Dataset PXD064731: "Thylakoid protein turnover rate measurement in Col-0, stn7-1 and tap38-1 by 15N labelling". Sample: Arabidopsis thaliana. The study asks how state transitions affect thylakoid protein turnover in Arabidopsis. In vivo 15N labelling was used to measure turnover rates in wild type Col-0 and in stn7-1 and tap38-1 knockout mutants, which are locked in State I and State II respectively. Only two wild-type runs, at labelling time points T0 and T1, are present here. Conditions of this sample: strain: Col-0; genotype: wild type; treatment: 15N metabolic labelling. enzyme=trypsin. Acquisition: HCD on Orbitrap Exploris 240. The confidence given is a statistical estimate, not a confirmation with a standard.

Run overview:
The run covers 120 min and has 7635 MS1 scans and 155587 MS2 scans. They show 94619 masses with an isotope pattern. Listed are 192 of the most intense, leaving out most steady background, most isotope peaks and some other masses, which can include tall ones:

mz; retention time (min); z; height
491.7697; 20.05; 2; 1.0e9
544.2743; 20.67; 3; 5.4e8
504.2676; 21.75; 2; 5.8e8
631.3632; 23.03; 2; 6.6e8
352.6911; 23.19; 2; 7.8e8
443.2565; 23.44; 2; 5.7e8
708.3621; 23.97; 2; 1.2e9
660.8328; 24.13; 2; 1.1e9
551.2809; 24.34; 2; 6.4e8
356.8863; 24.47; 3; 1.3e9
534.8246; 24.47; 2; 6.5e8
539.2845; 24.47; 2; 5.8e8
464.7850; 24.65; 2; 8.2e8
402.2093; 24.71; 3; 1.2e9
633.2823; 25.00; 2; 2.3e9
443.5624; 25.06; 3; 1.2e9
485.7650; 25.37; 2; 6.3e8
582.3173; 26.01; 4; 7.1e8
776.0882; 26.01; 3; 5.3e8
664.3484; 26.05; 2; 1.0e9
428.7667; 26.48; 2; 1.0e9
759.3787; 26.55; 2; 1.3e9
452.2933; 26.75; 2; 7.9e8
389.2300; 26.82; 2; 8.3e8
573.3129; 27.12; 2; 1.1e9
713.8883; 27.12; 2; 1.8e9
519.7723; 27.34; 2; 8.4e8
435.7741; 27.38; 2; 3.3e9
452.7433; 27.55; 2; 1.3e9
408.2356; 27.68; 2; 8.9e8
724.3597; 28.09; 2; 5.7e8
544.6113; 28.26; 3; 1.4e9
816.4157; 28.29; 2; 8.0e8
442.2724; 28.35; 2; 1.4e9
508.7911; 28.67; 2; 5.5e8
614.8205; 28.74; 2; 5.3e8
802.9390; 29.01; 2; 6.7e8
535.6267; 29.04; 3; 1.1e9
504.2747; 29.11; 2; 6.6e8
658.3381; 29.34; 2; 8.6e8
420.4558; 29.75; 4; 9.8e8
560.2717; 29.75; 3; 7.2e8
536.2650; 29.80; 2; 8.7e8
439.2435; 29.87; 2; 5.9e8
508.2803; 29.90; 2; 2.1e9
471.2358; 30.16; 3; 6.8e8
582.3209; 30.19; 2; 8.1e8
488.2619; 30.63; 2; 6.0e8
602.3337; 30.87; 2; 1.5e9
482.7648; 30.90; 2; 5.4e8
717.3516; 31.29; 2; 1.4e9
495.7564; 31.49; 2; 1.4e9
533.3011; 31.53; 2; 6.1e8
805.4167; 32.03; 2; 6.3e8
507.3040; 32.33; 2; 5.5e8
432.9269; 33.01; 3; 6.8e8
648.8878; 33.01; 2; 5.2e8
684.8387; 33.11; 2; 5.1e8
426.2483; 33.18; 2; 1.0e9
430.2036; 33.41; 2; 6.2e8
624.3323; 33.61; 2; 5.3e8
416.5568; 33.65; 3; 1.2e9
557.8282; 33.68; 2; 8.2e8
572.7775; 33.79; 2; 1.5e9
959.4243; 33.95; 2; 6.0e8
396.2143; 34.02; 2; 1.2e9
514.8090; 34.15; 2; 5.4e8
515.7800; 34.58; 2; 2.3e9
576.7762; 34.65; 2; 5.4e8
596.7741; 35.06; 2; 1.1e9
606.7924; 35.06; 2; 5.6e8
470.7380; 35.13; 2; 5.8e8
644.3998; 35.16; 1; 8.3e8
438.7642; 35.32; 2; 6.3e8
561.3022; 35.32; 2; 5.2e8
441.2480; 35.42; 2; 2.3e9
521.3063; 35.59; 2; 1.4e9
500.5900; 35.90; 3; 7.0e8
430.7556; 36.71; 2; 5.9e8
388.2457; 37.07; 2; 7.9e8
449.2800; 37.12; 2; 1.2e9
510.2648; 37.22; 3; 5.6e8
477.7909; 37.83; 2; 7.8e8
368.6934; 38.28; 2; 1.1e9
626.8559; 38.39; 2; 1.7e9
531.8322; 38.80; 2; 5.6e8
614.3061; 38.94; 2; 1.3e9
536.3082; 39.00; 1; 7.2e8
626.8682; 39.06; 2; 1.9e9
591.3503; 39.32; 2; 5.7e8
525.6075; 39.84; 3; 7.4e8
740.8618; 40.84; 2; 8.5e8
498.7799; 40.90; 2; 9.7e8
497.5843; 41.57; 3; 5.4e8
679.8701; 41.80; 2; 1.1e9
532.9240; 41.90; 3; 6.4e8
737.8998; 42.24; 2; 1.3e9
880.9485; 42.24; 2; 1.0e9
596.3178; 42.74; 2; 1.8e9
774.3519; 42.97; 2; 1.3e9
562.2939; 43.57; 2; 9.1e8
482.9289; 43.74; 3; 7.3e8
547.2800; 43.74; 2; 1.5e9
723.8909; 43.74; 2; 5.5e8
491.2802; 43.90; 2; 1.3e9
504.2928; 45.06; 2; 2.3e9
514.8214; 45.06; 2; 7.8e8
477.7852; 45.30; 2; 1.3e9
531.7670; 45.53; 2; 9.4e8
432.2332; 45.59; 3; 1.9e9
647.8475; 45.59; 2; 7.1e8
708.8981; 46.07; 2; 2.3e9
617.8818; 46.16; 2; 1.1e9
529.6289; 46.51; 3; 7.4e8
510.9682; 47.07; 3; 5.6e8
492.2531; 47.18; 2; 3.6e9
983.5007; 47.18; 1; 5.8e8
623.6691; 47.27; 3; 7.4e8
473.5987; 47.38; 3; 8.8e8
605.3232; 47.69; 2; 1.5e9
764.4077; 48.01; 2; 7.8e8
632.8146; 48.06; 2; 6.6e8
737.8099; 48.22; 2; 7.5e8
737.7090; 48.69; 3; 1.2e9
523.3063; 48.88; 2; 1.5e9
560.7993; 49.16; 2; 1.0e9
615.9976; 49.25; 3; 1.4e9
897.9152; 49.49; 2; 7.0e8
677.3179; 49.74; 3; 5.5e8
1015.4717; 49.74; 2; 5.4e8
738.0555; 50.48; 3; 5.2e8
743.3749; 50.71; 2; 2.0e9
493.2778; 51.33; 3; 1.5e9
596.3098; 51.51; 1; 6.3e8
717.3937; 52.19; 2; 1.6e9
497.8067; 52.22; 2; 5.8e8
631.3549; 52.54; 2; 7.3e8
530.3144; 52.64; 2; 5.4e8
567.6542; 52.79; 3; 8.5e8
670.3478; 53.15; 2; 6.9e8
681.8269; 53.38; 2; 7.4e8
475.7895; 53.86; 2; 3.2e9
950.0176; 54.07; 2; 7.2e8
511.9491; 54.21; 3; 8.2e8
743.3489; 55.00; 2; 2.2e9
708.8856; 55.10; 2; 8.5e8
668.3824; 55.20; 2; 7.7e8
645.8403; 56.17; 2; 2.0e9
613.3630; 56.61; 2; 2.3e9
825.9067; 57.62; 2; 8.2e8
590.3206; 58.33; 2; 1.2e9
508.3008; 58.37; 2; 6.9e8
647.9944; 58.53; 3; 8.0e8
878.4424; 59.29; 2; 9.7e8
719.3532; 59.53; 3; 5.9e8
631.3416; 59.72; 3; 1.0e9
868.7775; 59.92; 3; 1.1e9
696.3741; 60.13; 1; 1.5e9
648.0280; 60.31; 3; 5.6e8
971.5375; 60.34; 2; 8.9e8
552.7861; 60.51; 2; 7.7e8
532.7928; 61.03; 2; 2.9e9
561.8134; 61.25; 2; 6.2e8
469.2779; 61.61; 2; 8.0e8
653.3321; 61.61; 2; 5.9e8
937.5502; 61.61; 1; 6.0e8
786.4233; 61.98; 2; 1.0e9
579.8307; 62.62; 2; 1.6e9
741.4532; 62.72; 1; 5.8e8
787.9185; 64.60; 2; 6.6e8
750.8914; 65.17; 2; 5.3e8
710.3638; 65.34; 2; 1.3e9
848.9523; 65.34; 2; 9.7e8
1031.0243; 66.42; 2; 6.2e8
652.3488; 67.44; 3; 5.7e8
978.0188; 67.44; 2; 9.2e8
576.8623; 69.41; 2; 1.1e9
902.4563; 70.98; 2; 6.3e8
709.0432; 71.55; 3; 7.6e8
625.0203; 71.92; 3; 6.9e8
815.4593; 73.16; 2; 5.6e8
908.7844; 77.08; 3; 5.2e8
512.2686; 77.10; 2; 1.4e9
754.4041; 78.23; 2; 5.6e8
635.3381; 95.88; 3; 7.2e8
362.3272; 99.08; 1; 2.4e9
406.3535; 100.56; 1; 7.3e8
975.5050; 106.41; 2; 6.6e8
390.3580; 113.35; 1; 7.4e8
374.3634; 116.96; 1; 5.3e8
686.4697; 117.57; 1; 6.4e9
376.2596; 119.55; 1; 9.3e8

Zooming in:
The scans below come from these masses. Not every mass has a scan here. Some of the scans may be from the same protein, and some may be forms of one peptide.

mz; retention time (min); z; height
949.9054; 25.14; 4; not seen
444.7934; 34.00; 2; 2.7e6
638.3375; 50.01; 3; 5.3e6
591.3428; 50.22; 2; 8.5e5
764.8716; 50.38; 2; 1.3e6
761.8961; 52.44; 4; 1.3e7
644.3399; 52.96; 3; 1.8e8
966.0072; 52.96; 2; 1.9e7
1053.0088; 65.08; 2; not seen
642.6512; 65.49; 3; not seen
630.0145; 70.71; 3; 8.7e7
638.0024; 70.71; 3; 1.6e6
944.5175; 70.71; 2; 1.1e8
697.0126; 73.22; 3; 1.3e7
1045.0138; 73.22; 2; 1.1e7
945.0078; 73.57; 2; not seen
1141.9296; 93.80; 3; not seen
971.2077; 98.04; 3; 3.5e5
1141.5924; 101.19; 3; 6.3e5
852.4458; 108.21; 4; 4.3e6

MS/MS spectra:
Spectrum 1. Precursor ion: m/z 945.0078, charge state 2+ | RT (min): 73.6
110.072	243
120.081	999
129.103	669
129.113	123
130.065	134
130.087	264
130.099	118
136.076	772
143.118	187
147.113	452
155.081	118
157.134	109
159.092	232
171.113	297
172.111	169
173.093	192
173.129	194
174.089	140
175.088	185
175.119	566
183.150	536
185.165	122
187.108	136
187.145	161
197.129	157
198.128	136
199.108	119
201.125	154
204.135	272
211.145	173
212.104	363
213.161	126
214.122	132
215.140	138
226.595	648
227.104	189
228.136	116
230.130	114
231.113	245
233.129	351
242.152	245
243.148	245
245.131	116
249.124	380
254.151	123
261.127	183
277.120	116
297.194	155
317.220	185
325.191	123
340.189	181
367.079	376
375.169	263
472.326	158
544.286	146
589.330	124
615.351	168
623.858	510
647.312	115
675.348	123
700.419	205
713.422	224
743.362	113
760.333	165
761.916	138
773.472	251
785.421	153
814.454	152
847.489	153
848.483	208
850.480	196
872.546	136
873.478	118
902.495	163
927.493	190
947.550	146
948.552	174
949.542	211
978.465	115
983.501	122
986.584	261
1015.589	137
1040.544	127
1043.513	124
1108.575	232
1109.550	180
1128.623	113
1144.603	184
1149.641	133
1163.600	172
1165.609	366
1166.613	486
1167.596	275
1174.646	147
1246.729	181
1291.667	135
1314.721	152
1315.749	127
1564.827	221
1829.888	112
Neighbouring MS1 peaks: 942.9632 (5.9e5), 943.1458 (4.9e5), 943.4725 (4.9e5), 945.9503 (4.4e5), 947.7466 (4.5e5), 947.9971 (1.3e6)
Peak annotations: 129.10 = y_1-H2O, 130.09 = y_1-NH3, 136.08 = imm. Y, 147.11 = y_1, 212.10 = b_3, 297.19 = a_4, 317.22 = y_3, 325.19 = b_4, 589.33 = y_6, 902.50 = y_9, 1015.59 = y_10, 1314.72 = y_13, 1564.83 = y_15
Peptide: GGPISYADIIQ(+0.98)LAGQSAVK (70%)
From: Thylakoid lumenal 29 kDa protein, chloroplastic (TL29, P82281), if the peptide is right

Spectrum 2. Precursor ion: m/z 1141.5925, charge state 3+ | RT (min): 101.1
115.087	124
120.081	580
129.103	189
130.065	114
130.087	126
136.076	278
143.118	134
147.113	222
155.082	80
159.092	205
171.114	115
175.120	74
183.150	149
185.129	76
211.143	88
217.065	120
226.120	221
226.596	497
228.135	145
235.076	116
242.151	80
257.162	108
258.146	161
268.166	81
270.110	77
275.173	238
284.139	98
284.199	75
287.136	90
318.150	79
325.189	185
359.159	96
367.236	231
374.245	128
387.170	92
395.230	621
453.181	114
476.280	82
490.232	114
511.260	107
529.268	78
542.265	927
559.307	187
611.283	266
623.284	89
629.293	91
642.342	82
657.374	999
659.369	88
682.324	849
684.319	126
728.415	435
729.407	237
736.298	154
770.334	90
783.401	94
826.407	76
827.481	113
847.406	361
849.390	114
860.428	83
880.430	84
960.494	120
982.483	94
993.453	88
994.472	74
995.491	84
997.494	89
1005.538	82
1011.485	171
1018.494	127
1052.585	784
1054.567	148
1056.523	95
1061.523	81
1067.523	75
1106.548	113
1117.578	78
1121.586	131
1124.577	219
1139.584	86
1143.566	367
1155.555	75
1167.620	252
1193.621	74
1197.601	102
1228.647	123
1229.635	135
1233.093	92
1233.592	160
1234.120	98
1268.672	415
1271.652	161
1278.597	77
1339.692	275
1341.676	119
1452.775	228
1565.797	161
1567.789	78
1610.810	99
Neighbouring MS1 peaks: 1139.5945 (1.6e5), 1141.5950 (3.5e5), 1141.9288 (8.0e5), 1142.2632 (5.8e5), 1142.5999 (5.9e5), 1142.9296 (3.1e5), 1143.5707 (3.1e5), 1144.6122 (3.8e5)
Peak annotations: 120.08 = imm. F, 129.10 = y_1-H2O, 130.09 = y_1-NH3, 143.12 = int(AV-CO), 147.11 = y_1, 155.08 = int(GP), 159.09 = imm. W, 171.11 = int(AV), 185.13 = int(LA), 217.07 = int(M(+15.99)S-H2O), 226.12 = int(PQ), 228.14 = int(QV), 235.08 = int(M(+15.99)S), 242.15 = int(QL), 257.16 = y_2-H2O, 258.15 = y_2-NH3, 268.17 = a_3, 270.11 = int(GPD), 275.17 = y_2, 284.14 = int(PW), 284.20 = int(LAV), 318.15 = int(AVM(+15.99)), 325.19 = int(PQV), 359.16 = int(TEQ), 367.24 = a_4, 374.25 = y_3, 395.23 = b_4, 453.18 = int(M(+15.99)SAF), 542.27 = b_5, 611.28 = b_6-H2O, 629.29 = b_6, 657.37 = y_5, 682.32 = b_7-H2O, 728.42 = y_6, 783.40 = b_8-CH4SO, 827.48 = y_7, 847.41 = b_8, 960.49 = b_9, 1052.59 = y_9, 1167.62 = y_10, 1268.67 = y_11, 1339.69 = y_12, 1452.78 = y_13
Peptide: (-17.03)-QLAVM(+15.99)SAFLGPDQAATEQLLATDPQVAPWVQK (99%)
From: Thylakoid lumenal 29 kDa protein, chloroplastic (TL29, P82281)

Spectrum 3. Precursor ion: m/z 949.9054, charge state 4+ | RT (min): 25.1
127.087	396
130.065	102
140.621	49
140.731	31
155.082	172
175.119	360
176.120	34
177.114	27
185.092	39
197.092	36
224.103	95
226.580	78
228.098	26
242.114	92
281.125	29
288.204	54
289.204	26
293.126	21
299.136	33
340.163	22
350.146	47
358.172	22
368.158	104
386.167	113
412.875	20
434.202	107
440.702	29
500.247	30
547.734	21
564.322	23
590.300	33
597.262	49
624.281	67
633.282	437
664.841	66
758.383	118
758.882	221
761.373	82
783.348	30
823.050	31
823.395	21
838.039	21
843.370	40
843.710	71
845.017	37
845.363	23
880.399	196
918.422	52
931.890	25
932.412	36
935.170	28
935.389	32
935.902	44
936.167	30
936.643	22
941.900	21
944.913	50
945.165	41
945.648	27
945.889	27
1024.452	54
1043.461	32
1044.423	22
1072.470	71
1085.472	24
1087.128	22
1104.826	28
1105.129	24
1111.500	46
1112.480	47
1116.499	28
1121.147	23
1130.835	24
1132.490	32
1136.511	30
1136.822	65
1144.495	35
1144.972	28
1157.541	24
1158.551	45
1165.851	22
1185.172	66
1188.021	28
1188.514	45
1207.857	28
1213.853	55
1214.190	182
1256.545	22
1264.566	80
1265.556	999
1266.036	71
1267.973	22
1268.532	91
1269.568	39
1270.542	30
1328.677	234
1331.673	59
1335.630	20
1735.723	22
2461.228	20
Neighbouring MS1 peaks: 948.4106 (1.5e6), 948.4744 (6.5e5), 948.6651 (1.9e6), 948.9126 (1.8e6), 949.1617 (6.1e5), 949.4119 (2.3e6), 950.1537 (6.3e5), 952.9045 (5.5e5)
Peak annotations: none
Peptide: none found

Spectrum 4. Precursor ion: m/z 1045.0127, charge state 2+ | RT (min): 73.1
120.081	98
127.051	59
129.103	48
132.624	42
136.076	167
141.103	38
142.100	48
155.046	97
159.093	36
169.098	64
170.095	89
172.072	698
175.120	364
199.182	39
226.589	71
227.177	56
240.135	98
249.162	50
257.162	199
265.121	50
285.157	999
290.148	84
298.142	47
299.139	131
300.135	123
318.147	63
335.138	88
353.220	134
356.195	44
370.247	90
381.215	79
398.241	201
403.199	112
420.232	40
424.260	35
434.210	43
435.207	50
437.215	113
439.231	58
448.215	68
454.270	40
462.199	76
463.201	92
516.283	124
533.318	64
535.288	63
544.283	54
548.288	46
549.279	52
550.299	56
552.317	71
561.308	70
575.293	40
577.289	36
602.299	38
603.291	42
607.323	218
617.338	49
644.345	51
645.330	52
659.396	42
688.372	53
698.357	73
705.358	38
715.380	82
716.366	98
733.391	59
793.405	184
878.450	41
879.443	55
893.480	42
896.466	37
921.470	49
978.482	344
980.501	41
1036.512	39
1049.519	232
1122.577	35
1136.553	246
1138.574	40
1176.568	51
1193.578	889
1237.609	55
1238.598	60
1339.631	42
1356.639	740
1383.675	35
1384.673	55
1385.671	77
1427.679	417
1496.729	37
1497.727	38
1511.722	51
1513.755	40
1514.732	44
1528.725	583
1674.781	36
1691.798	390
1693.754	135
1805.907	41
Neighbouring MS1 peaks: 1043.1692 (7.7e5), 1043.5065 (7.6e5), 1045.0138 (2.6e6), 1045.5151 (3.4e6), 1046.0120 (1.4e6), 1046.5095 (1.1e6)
Peak annotations: 120.08 = imm. F, 136.08 = imm. Y, 155.05 = b_2-NH3, 159.09 = imm. W, 172.07 = b_2, 175.12 = y_1, 199.18 = int(LL-CO), 227.18 = int(LL), 257.16 = a_3, 265.12 = int(YT), 285.16 = b_3, 290.15 = y_2, 370.25 = a_4, 381.22 = b_4-NH3, 398.24 = b_4, 437.22 = y_3, 544.28 = b_5-NH3, 550.30 = y_4, 561.31 = b_5, 607.32 = y_5, 644.35 = b_6-H2O, 645.33 = b_6-NH3, 715.38 = b_7-H2O, 716.37 = b_7-NH3, 733.39 = b_7, 793.41 = y_6, 878.45 = b_8-H2O, 921.47 = y_7, 978.48 = y_8, 1036.51 = parent-NH3 2+, 1049.52 = y_9, 1136.55 = y_10, 1193.58 = y_11, 1356.64 = y_12, 1427.68 = y_13, 1528.73 = y_14, 1691.80 = y_15
Peptide: GNLLYTAYGSAGQWGLFDR (99%)
From: Thylakoid lumenal 29 kDa protein, chloroplastic (TL29, P82281)

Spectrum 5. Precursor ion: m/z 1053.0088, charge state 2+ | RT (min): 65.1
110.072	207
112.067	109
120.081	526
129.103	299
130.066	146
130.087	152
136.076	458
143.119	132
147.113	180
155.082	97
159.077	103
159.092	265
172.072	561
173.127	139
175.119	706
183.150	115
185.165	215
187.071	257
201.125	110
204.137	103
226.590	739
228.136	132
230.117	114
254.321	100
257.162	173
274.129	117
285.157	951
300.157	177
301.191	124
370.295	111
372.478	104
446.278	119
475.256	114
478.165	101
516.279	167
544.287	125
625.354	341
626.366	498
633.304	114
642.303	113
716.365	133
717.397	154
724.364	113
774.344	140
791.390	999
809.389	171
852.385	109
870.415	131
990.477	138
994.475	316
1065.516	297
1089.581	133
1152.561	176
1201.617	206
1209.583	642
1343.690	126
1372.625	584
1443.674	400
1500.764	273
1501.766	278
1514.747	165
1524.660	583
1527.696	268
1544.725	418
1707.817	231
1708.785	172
Compared with scan 4, this peptide measures about 15.99 Da heavier. Recurring here: scan 4's b_2, b_3 and y_1. Moved by the same mass: scan 4's y_6 to 809.39, y_8 to 994.48, y_9 to 1065.52, y_10 to 1152.56, y_11 to 1209.58.
Peak annotations: 120.08 = imm. F, 136.08 = imm. Y, 159.08 = int(SA), 159.09 = imm. W, 172.07 = b_2, 175.12 = y_1, 228.14 = int(NL), 257.16 = a_3, 285.16 = b_3, 544.29 = b_5-NH3, 716.37 = b_7-NH3, 791.39 = y_6-H2O, 809.39 = y_6, 994.48 = y_8, 1065.52 = y_9, 1152.56 = y_10, 1209.58 = y_11, 1372.63 = y_12, 1443.67 = y_13, 1527.70 = y_14-NH3, 1544.73 = y_14
Peptide: GNLLYTAYGSAGQW(+15.99)GLFDR (70%)
From: Thylakoid lumenal 29 kDa protein, chloroplastic (TL29, P82281), if the peptide is right

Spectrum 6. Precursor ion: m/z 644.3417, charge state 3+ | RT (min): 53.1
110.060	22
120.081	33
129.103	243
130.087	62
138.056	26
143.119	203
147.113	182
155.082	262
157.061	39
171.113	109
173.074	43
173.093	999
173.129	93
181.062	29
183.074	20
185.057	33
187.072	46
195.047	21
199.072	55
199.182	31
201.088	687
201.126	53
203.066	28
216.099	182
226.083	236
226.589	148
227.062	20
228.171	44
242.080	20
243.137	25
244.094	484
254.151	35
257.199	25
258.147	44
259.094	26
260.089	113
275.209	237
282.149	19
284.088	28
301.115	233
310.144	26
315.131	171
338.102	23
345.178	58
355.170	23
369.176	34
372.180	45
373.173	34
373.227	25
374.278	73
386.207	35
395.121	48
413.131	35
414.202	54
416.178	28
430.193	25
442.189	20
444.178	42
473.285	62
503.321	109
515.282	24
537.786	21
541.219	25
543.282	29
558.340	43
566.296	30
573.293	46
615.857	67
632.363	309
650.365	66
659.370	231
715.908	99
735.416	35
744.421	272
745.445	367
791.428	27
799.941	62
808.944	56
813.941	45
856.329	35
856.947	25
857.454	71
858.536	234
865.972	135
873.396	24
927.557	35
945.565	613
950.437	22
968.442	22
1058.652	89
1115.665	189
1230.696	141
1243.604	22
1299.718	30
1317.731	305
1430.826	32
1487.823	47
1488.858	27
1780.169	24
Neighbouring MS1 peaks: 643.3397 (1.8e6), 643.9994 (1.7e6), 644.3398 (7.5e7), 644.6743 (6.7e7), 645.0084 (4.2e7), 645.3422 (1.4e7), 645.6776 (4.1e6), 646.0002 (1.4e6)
Peak annotations: 129.10 = y_1-H2O, 130.09 = y_1-NH3, 143.12 = int(GL-CO), 147.11 = y_1, 171.11 = int(GL), 173.09 = a_2, 173.13 = int(LS-CO), 183.07 = b_2-H2O, 185.06 = int(SD-H2O), 187.07 = int(EG), 201.09 = b_2, 201.13 = int(LS), 203.07 = int(SD), 216.10 = int(EN-CO), 226.08 = int(EN-H2O), 228.17 = int(VK), 242.08 = int(SDG-H2O), 243.14 = int(IE), 244.09 = int(EN), 257.20 = y_2-H2O, 258.15 = int(GLS), 259.09 = int(EE), 260.09 = int(SDG), 275.21 = y_2, 301.12 = int(NEG), 315.13 = b_3, 372.18 = int(IEE), 373.17 = int(GLSD), 373.23 = y_6 2+, 374.28 = y_3, 414.20 = int(NEGL), 416.18 = a_4, 444.18 = b_4, 473.29 = y_8 2+, 503.32 = y_4, 558.34 = y_10 2+, 615.86 = y_11 2+, 632.36 = y_5, 650.37 = y_12-H2O 2+, 659.37 = y_12 2+, 715.91 = y_13 2+, 735.42 = y_14-H2O 2+, 744.42 = y_14 2+, 745.45 = y_6, 799.94 = y_15-H2O 2+, 808.94 = y_15 2+, 856.33 = b_9-NH3, 857.45 = y_16-NH3 2+, 858.54 = y_7, 865.97 = y_16 2+, 927.56 = y_8-H2O, 945.57 = y_8, 968.44 = b_10-H2O, 1058.65 = y_9, 1115.67 = y_10, 1230.70 = y_11, 1299.72 = y_12-H2O, 1317.73 = y_12, 1430.83 = y_13, 1487.82 = y_14
Peptide: AENEGLSDGLSLIEEVKK (99%)
From: Thylakoid lumenal 29 kDa protein, chloroplastic (TL29, P82281)

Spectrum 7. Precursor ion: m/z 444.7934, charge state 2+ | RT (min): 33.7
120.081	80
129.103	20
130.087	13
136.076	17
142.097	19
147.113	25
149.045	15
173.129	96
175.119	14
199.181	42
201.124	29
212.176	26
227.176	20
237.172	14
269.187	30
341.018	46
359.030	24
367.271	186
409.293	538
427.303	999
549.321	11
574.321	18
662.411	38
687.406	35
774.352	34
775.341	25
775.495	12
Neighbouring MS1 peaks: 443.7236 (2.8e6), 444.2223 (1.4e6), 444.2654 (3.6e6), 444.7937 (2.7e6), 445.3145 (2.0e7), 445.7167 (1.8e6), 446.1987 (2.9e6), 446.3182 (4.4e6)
Peak annotations: 129.10 = y_1-H2O, 130.09 = y_1-NH3, 147.11 = y_1, 199.18 = a_2, 227.18 = b_2, 549.32 = y_5, 662.41 = y_6, 775.50 = y_7
Peptide: ILLSTTIK (90%)
From: Thylakoid lumenal 29 kDa protein, chloroplastic (TL29, P82281)

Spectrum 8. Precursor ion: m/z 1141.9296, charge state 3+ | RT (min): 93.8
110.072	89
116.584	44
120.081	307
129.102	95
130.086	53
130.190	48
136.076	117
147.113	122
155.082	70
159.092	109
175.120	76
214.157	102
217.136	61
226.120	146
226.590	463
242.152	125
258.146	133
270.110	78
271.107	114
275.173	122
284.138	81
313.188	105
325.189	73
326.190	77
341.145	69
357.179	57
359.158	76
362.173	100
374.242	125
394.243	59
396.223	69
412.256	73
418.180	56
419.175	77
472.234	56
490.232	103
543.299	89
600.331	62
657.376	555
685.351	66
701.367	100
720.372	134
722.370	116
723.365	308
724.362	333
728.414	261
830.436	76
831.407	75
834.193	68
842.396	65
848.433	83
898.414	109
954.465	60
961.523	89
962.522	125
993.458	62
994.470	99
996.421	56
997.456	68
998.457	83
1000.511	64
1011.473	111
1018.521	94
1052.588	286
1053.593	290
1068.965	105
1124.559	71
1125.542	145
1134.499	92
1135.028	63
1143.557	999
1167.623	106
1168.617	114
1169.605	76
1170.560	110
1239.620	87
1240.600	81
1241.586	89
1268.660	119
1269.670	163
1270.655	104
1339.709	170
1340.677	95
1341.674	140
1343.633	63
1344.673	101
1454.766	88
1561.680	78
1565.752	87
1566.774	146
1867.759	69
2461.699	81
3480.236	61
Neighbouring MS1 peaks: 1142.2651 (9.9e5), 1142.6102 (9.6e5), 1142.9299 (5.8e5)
Relative to scan 2, the neutral mass is about 1.01 Da heavier. The peaks in common include that scan's y_2, y_3, y_5, y_6, y_9, y_10, y_11 and y_12. Shifted by that mass: scan 2's b_8 to 848.43, b_9 to 961.52.
Peak annotations: 120.08 = imm. F, 129.10 = y_1-H2O, 130.09 = y_1-NH3, 147.11 = y_1, 159.09 = imm. W, 214.16 = a_2, 242.15 = b_2, 258.15 = y_2-NH3, 270.11 = int(GPD), 275.17 = y_2, 313.19 = b_3, 325.19 = int(PQV), 341.15 = int(PDQ), 359.16 = int(TEQ), 374.24 = y_3, 394.24 = b_4-H2O, 396.22 = int(PQVA), 412.26 = b_4, 543.30 = b_5, 657.38 = y_5, 701.37 = b_7, 728.41 = y_6, 830.44 = b_8-H2O, 831.41 = b_8-NH3, 848.43 = b_8, 961.52 = b_9, 962.52 = y_17 2+, 1052.59 = y_9, 1053.59 = y_9 13C, 1167.62 = y_10, 1168.62 = y_10 13C, 1268.66 = y_11, 1269.67 = y_11 13C, 1339.71 = y_12, 1340.68 = b_13-H2O, 1341.67 = b_13-H2O 13C
Peptide: QLAVMSAFLGPDQAATEQLLATDPQVAPWVQK (99%)
From: Thylakoid lumenal 29 kDa protein, chloroplastic (TL29, P82281)

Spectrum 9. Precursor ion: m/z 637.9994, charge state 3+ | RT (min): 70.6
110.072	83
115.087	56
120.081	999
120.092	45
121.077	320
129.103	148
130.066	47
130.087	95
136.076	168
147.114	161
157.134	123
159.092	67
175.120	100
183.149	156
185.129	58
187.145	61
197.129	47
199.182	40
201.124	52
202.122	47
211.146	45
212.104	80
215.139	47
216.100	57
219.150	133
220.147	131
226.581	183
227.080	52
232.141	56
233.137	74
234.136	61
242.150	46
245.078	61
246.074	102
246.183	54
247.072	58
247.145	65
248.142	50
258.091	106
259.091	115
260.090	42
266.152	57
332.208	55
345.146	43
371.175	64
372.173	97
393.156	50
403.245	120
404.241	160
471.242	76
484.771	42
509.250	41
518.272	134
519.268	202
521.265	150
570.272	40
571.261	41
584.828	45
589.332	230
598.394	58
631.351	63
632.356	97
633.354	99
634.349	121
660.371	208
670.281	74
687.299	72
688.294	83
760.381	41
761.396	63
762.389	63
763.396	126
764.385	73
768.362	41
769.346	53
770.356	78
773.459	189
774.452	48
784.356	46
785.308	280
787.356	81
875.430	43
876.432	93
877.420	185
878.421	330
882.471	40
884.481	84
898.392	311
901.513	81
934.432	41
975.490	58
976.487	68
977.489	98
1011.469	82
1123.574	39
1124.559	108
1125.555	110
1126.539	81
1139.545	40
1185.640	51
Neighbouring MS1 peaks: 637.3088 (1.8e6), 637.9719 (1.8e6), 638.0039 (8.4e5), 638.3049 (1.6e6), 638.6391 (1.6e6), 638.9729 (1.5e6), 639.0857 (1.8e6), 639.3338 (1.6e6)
Peak annotations: 129.10 = y_1-H2O, 130.09 = y_1-NH3, 136.08 = imm. Y, 147.11 = y_1, 212.10 = b_3, 242.15 = int(LAG), 246.18 = y_2, 589.33 = y_6, 660.37 = y_7, 773.46 = y_8, 785.31 = b_8, 884.48 = y_9-NH3, 898.39 = b_9, 901.51 = y_9, 1011.47 = b_10, 1139.55 = b_11
Peptide: GGPISYADIIQLAGQSAVK + an aluminium ion in place of three protons (+23.958 Da) (site open) (90%)
From: Thylakoid lumenal 29 kDa protein, chloroplastic (TL29, P82281)

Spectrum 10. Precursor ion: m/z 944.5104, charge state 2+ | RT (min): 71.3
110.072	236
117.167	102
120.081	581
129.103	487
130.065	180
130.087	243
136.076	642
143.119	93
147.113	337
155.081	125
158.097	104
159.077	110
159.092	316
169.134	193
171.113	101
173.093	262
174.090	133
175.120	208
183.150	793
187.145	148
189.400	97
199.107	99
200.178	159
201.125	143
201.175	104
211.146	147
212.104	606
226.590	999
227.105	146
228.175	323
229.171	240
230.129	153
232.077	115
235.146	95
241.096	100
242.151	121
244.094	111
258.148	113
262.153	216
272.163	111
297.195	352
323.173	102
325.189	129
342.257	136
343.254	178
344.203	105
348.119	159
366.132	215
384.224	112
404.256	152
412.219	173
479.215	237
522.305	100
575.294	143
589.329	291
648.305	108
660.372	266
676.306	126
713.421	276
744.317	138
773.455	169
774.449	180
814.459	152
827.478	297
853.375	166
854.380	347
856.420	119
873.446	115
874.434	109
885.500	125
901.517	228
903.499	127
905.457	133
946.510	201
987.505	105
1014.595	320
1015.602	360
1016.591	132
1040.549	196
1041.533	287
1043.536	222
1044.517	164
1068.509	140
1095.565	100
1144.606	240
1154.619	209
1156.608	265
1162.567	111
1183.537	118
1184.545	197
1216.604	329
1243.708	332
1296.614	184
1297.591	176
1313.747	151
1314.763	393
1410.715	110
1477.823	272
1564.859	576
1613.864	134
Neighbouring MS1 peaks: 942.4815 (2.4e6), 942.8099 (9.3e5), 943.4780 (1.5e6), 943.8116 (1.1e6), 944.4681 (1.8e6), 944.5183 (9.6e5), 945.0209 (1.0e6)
Against scan 9, the neutral mass is about 23.97 Da lighter. Recurring here: that scan's b_3, y_1, y_6, y_7, y_8 and y_9. Moved by the same mass: that scan's b_9 to 874.43, b_10 to 987.51.
Peak annotations: 129.10 = y_1-H2O, 130.09 = y_1-NH3, 136.08 = imm. Y, 147.11 = y_1, 212.10 = b_3, 297.20 = a_4, 325.19 = b_4, 384.22 = a_5, 404.26 = y_4, 412.22 = b_5, 575.29 = b_6, 589.33 = y_6, 660.37 = y_7, 773.46 = y_8, 856.42 = b_9-H2O, 874.43 = b_9, 901.52 = y_9, 987.51 = b_10, 1014.60 = y_10, 1015.60 = y_10 13C, 1313.75 = y_13
Peptide: GGPISYADIIQLAGQSAVK (99%)
From: Thylakoid lumenal 29 kDa protein, chloroplastic (TL29, P82281)

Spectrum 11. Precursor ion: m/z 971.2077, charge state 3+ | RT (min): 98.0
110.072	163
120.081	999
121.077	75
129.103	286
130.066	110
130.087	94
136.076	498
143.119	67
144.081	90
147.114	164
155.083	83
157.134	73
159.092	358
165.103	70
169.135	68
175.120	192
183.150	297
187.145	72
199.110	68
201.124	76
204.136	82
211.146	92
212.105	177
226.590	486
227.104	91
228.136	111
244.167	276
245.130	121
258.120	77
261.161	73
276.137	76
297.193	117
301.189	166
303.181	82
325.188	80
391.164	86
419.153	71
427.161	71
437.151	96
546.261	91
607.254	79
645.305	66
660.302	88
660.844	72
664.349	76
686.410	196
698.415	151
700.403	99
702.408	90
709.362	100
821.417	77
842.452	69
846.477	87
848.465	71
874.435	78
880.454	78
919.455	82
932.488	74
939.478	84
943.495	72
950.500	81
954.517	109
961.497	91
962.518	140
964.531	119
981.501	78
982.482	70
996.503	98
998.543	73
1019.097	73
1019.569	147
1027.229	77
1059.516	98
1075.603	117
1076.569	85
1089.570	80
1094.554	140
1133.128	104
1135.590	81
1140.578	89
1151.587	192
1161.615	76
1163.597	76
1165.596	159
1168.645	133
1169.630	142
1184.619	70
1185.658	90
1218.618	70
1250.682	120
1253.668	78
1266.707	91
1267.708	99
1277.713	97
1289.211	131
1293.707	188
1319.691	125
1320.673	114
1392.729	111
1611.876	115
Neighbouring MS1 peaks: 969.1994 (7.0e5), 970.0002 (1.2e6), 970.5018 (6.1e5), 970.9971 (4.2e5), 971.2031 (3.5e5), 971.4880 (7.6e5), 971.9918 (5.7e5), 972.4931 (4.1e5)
Peak annotations: 120.08 = imm. F, 136.08 = imm. Y, 175.12 = y_1, 212.11 = b_3, 297.19 = a_4, 325.19 = b_4, 874.44 = b_9, 962.52 = y_18 2+, 1019.10 = y_19 2+, 1075.60 = y_20 2+, 1133.13 = y_21 2+, 1168.65 = y_22 2+, 1293.71 = y_24 2+, 1611.88 = y_15
Peptide: GGPISYADIIQLAGQSAVKFTYLASAIR selected as M+1 (65%)
From: Thylakoid lumenal 29 kDa protein, chloroplastic (TL29, P82281), if the peptide is right

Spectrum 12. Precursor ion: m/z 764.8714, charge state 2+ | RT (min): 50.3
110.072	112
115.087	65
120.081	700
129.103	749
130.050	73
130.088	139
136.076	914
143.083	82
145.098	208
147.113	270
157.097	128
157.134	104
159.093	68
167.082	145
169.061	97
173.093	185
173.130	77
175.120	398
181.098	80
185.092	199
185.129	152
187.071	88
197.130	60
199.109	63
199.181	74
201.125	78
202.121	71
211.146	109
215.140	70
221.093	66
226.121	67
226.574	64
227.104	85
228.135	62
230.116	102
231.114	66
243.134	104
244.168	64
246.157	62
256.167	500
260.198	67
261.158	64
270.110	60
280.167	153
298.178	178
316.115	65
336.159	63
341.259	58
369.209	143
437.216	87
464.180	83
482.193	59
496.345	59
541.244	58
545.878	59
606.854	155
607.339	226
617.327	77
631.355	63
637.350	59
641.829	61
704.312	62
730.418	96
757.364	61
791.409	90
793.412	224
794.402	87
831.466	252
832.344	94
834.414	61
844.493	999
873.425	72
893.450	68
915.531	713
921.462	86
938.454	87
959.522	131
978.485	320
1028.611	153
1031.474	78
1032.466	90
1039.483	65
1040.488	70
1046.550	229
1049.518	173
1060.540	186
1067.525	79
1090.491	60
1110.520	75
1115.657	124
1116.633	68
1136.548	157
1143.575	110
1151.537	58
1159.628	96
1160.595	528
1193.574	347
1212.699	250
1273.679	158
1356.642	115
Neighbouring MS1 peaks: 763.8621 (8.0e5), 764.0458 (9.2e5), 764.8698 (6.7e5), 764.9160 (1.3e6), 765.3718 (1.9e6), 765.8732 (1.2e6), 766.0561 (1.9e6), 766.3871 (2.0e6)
Relative to scan 4, the neutral mass is about 560.28 Da lighter. Recurring here: that scan's y_3, y_6, y_7, y_8, y_9, y_10, y_11 and y_12.
Peak annotations: 120.08 = imm. F, 136.08 = imm. Y, 145.10 = a_2, 159.09 = imm. W, 173.09 = b_2, 175.12 = y_1, 336.16 = b_3, 437.22 = y_3, 793.41 = y_6, 921.46 = y_7, 978.49 = y_8, 1049.52 = y_9, 1136.55 = y_10, 1193.57 = y_11, 1356.64 = y_12
Peptide: TAYGSAGQWGLFDR (99%)
From: Thylakoid lumenal 29 kDa protein, chloroplastic (TL29, P82281)

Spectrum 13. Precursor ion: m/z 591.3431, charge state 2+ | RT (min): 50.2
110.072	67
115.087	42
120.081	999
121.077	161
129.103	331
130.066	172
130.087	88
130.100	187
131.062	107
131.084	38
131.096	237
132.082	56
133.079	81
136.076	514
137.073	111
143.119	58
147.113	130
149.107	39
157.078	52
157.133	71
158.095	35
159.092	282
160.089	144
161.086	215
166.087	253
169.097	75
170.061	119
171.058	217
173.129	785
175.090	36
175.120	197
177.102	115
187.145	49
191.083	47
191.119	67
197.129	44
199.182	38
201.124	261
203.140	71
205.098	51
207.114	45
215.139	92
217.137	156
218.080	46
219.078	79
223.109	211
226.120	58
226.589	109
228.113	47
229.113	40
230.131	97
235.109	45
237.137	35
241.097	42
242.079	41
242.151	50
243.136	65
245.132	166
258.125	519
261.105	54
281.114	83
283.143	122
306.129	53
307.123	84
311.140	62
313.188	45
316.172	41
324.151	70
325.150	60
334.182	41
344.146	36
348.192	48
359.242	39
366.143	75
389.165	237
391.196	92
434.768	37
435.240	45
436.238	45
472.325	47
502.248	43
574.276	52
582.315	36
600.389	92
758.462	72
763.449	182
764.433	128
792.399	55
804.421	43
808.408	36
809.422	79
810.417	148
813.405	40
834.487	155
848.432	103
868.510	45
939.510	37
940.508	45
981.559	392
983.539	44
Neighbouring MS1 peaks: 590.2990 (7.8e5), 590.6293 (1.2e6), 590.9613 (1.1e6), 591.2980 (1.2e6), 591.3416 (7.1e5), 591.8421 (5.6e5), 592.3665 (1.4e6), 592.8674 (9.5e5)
Peak annotations: 120.08 = imm. F, 136.08 = imm. Y, 158.10 = y_1-NH3, 173.13 = a_2, 175.12 = y_1, 201.12 = b_2, 313.19 = int(QIA), 348.19 = b_3, 359.24 = y_3, 472.33 = y_4, 600.39 = y_5, 763.45 = y_6, 834.49 = y_7, 981.56 = y_8
Peptide: TVFAYQIALR (99%)
From: Splicing factor, CC1-like protein (At2g16940, F4ILE1)

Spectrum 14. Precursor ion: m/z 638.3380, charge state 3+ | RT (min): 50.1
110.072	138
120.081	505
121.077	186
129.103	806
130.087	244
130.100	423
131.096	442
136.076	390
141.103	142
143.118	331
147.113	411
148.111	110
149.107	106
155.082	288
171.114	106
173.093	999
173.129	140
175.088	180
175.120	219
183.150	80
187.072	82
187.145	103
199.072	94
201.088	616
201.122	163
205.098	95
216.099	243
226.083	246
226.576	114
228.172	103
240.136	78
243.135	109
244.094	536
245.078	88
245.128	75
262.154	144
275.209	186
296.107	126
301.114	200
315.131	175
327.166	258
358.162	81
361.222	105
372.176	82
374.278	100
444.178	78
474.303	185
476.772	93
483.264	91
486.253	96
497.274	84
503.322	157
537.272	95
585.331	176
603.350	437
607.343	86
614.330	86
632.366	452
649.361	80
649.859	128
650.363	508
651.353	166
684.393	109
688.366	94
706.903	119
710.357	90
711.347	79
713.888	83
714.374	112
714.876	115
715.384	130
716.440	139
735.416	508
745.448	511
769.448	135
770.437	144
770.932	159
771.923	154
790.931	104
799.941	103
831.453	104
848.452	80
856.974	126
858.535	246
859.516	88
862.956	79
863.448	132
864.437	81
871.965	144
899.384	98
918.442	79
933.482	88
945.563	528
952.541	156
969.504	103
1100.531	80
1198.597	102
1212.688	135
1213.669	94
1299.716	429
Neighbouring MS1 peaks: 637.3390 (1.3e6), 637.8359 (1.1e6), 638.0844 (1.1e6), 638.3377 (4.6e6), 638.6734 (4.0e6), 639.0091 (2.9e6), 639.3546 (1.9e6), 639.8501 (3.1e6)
Compared with scan 6, this peptide measures about 18.01 Da lighter. The peaks in common include that scan's y_1, y_2, y_3, y_4, y_5, y_6, y_7 and y_8. Shifted by that mass, divided by the ion's charge: scan 6's y_11 to 1212.69, y_12 to 1299.72, y_12 2+ to 650.36, y_13 2+ to 706.90, y_14 2+ to 735.42.
Peak annotations: 129.10 = y_1-H2O, 130.09 = y_1-NH3, 147.11 = y_1, 173.09 = a_2, 201.09 = b_2, 275.21 = y_2, 301.11 = int(NEG), 315.13 = b_3, 358.16 = int(EEV), 372.18 = int(IEE), 374.28 = y_3, 444.18 = b_4, 503.32 = y_4, 632.37 = y_5, 650.36 = y_12 2+, 706.90 = y_13 2+, 735.42 = y_14 2+, 745.45 = y_6, 790.93 = y_15-H2O 2+, 799.94 = y_15 2+, 848.45 = y_16-NH3 2+, 858.54 = y_7, 945.56 = y_8, 1212.69 = y_11, 1299.72 = y_12
Peptide: AENEGLSD(-18.01)GLSLIEEVKK (80%)
From: Thylakoid lumenal 29 kDa protein, chloroplastic (TL29, P82281), if the peptide is right

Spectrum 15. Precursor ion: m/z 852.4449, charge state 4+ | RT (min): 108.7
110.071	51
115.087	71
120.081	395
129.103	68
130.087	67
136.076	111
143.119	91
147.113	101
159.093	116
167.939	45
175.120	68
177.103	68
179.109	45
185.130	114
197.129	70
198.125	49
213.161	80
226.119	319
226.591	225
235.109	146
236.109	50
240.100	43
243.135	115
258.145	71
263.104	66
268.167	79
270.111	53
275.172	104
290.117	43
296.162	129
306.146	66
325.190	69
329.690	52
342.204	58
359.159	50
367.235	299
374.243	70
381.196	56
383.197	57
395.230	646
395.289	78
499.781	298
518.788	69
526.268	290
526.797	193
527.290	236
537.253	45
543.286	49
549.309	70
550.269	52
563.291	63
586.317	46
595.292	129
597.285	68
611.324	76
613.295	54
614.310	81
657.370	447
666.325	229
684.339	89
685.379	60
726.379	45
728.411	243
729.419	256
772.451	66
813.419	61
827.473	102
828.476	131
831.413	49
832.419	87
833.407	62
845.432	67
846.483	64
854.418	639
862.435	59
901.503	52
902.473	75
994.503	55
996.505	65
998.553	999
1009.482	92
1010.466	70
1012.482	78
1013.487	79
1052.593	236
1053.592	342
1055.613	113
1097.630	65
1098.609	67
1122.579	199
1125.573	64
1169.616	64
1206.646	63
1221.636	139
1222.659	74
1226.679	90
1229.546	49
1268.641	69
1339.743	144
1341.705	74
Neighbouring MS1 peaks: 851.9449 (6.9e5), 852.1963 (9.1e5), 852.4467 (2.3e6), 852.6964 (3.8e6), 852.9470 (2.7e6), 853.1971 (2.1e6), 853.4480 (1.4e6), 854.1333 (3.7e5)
Relative to scan 2, this peptide measures about 16.01 Da lighter. The peaks in common include that scan's b_4, y_1, y_2, y_3, y_5, y_6, y_7 and y_9. Shifted by that mass: that scan's b_5 to 526.27, b_6 to 613.30, b_8 to 831.41.
Peak annotations: 120.08 = imm. F, 129.10 = y_1-H2O, 130.09 = y_1-NH3, 147.11 = y_1, 159.09 = imm. W, 179.11 = y_3-NH3 2+, 197.13 = a_2, 258.15 = y_2-NH3, 268.17 = a_3, 270.11 = int(GPD), 275.17 = y_2, 290.12 = int(MSA), 296.16 = b_3, 306.15 = int(SAF), 325.19 = int(PQV), 359.16 = int(TEQ), 367.24 = a_4, 374.24 = y_3, 395.23 = b_4, 526.27 = b_5, 526.80 = y_9 2+, 543.29 = y_4-NH3, 595.29 = b_6-H2O, 613.30 = b_6, 657.37 = y_5, 666.33 = b_7-H2O, 684.34 = b_7, 728.41 = y_6, 827.47 = y_7, 831.41 = b_8, 1052.59 = y_9, 1268.64 = y_11
Peptide: (-17.03)-QLAVMSAFLGPDQAATEQLLATDPQVAPWVQK (90%)
From: Thylakoid lumenal 29 kDa protein, chloroplastic (TL29, P82281)

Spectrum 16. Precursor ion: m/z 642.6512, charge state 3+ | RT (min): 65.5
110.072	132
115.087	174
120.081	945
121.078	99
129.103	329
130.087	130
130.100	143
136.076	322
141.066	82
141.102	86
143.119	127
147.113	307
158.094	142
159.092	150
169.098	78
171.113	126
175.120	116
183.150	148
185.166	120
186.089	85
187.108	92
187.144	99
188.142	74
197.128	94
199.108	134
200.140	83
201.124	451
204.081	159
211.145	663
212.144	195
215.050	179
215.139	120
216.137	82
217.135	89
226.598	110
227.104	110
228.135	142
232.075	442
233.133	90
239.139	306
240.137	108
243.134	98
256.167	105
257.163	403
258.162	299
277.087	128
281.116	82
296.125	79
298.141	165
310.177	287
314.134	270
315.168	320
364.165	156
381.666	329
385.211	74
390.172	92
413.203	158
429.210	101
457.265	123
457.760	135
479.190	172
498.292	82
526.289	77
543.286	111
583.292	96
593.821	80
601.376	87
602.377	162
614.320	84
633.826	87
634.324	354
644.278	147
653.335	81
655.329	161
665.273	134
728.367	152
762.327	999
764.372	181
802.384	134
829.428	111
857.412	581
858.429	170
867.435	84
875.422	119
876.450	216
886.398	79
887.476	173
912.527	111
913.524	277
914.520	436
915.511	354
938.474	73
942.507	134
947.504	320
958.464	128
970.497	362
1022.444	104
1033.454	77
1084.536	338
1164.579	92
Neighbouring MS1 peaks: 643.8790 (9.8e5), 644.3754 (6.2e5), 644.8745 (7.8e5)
Peak annotations: 120.08 = imm. F, 129.10 = y_1-H2O, 130.09 = y_1-NH3, 147.11 = y_1, 240.14 = b_2-H2O, 614.32 = b_6, 653.34 = y_5, 858.43 = b_8, 867.44 = y_7, 938.47 = y_8, 1164.58 = y_10
Peptide: EKDAGIFPEADVDLFMK selected as M+1 (60%)
From: ABC transporter G family member 36 (ABCG36, Q9XIE2) (or a close relative), if the peptide is right

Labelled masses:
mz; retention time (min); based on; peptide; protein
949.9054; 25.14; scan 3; not assigned; -
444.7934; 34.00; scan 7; ILLSTTIK; TL29
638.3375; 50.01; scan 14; AENEGLSD(-18.01)GLSLIEEVKK (uncertain); TL29, if the peptide is right
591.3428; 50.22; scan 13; TVFAYQIALR; Splicing factor, CC1-like protein (F4ILE1)
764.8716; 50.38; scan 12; TAYGSAGQWGLFDR; TL29
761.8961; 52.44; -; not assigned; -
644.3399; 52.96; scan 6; AENEGLSDGLSLIEEVKK; TL29
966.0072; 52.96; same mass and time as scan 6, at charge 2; AENEGLSDGLSLIEEVKK; TL29
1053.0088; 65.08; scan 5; GNLLYTAYGSAGQW(+15.99)GLFDR (uncertain); TL29, if the peptide is right
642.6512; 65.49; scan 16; EKDAGIFPEADVDLFMK selected as M+1 (uncertain); ABCG36 (or a close relative), if the peptide is right
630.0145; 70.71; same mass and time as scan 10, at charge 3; GGPISYADIIQLAGQSAVK; TL29
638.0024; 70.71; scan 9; GGPISYADIIQLAGQSAVK + an aluminium ion in place of three protons (+23.958 Da) (site open); TL29
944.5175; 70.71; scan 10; GGPISYADIIQLAGQSAVK; TL29
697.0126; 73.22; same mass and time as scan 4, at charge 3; GNLLYTAYGSAGQWGLFDR; TL29
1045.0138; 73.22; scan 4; GNLLYTAYGSAGQWGLFDR; TL29
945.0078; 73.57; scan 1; GGPISYADIIQ(+0.98)LAGQSAVK (uncertain); TL29, if the peptide is right
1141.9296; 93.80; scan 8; QLAVMSAFLGPDQAATEQLLATDPQVAPWVQK; TL29
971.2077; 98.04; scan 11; GGPISYADIIQLAGQSAVKFTYLASAIR selected as M+1 (uncertain); TL29, if the peptide is right
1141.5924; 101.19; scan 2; (-17.03)-QLAVM(+15.99)SAFLGPDQAATEQLLATDPQVAPWVQK; TL29
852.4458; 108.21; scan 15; (-17.03)-QLAVMSAFLGPDQAATEQLLATDPQVAPWVQK; TL29

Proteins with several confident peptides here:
- Scans 2, 4, 6, 7, 8, 9, 10, 12 and 15: 6 peptides of Thylakoid lumenal 29 kDa protein, chloroplastic (TL29, P82281). These scans cover residues 100-107, 149-166, 174-192, 210-228 and 268-299 of its 349 residues. Scans 1, 5, 11 and 14 may belong here too.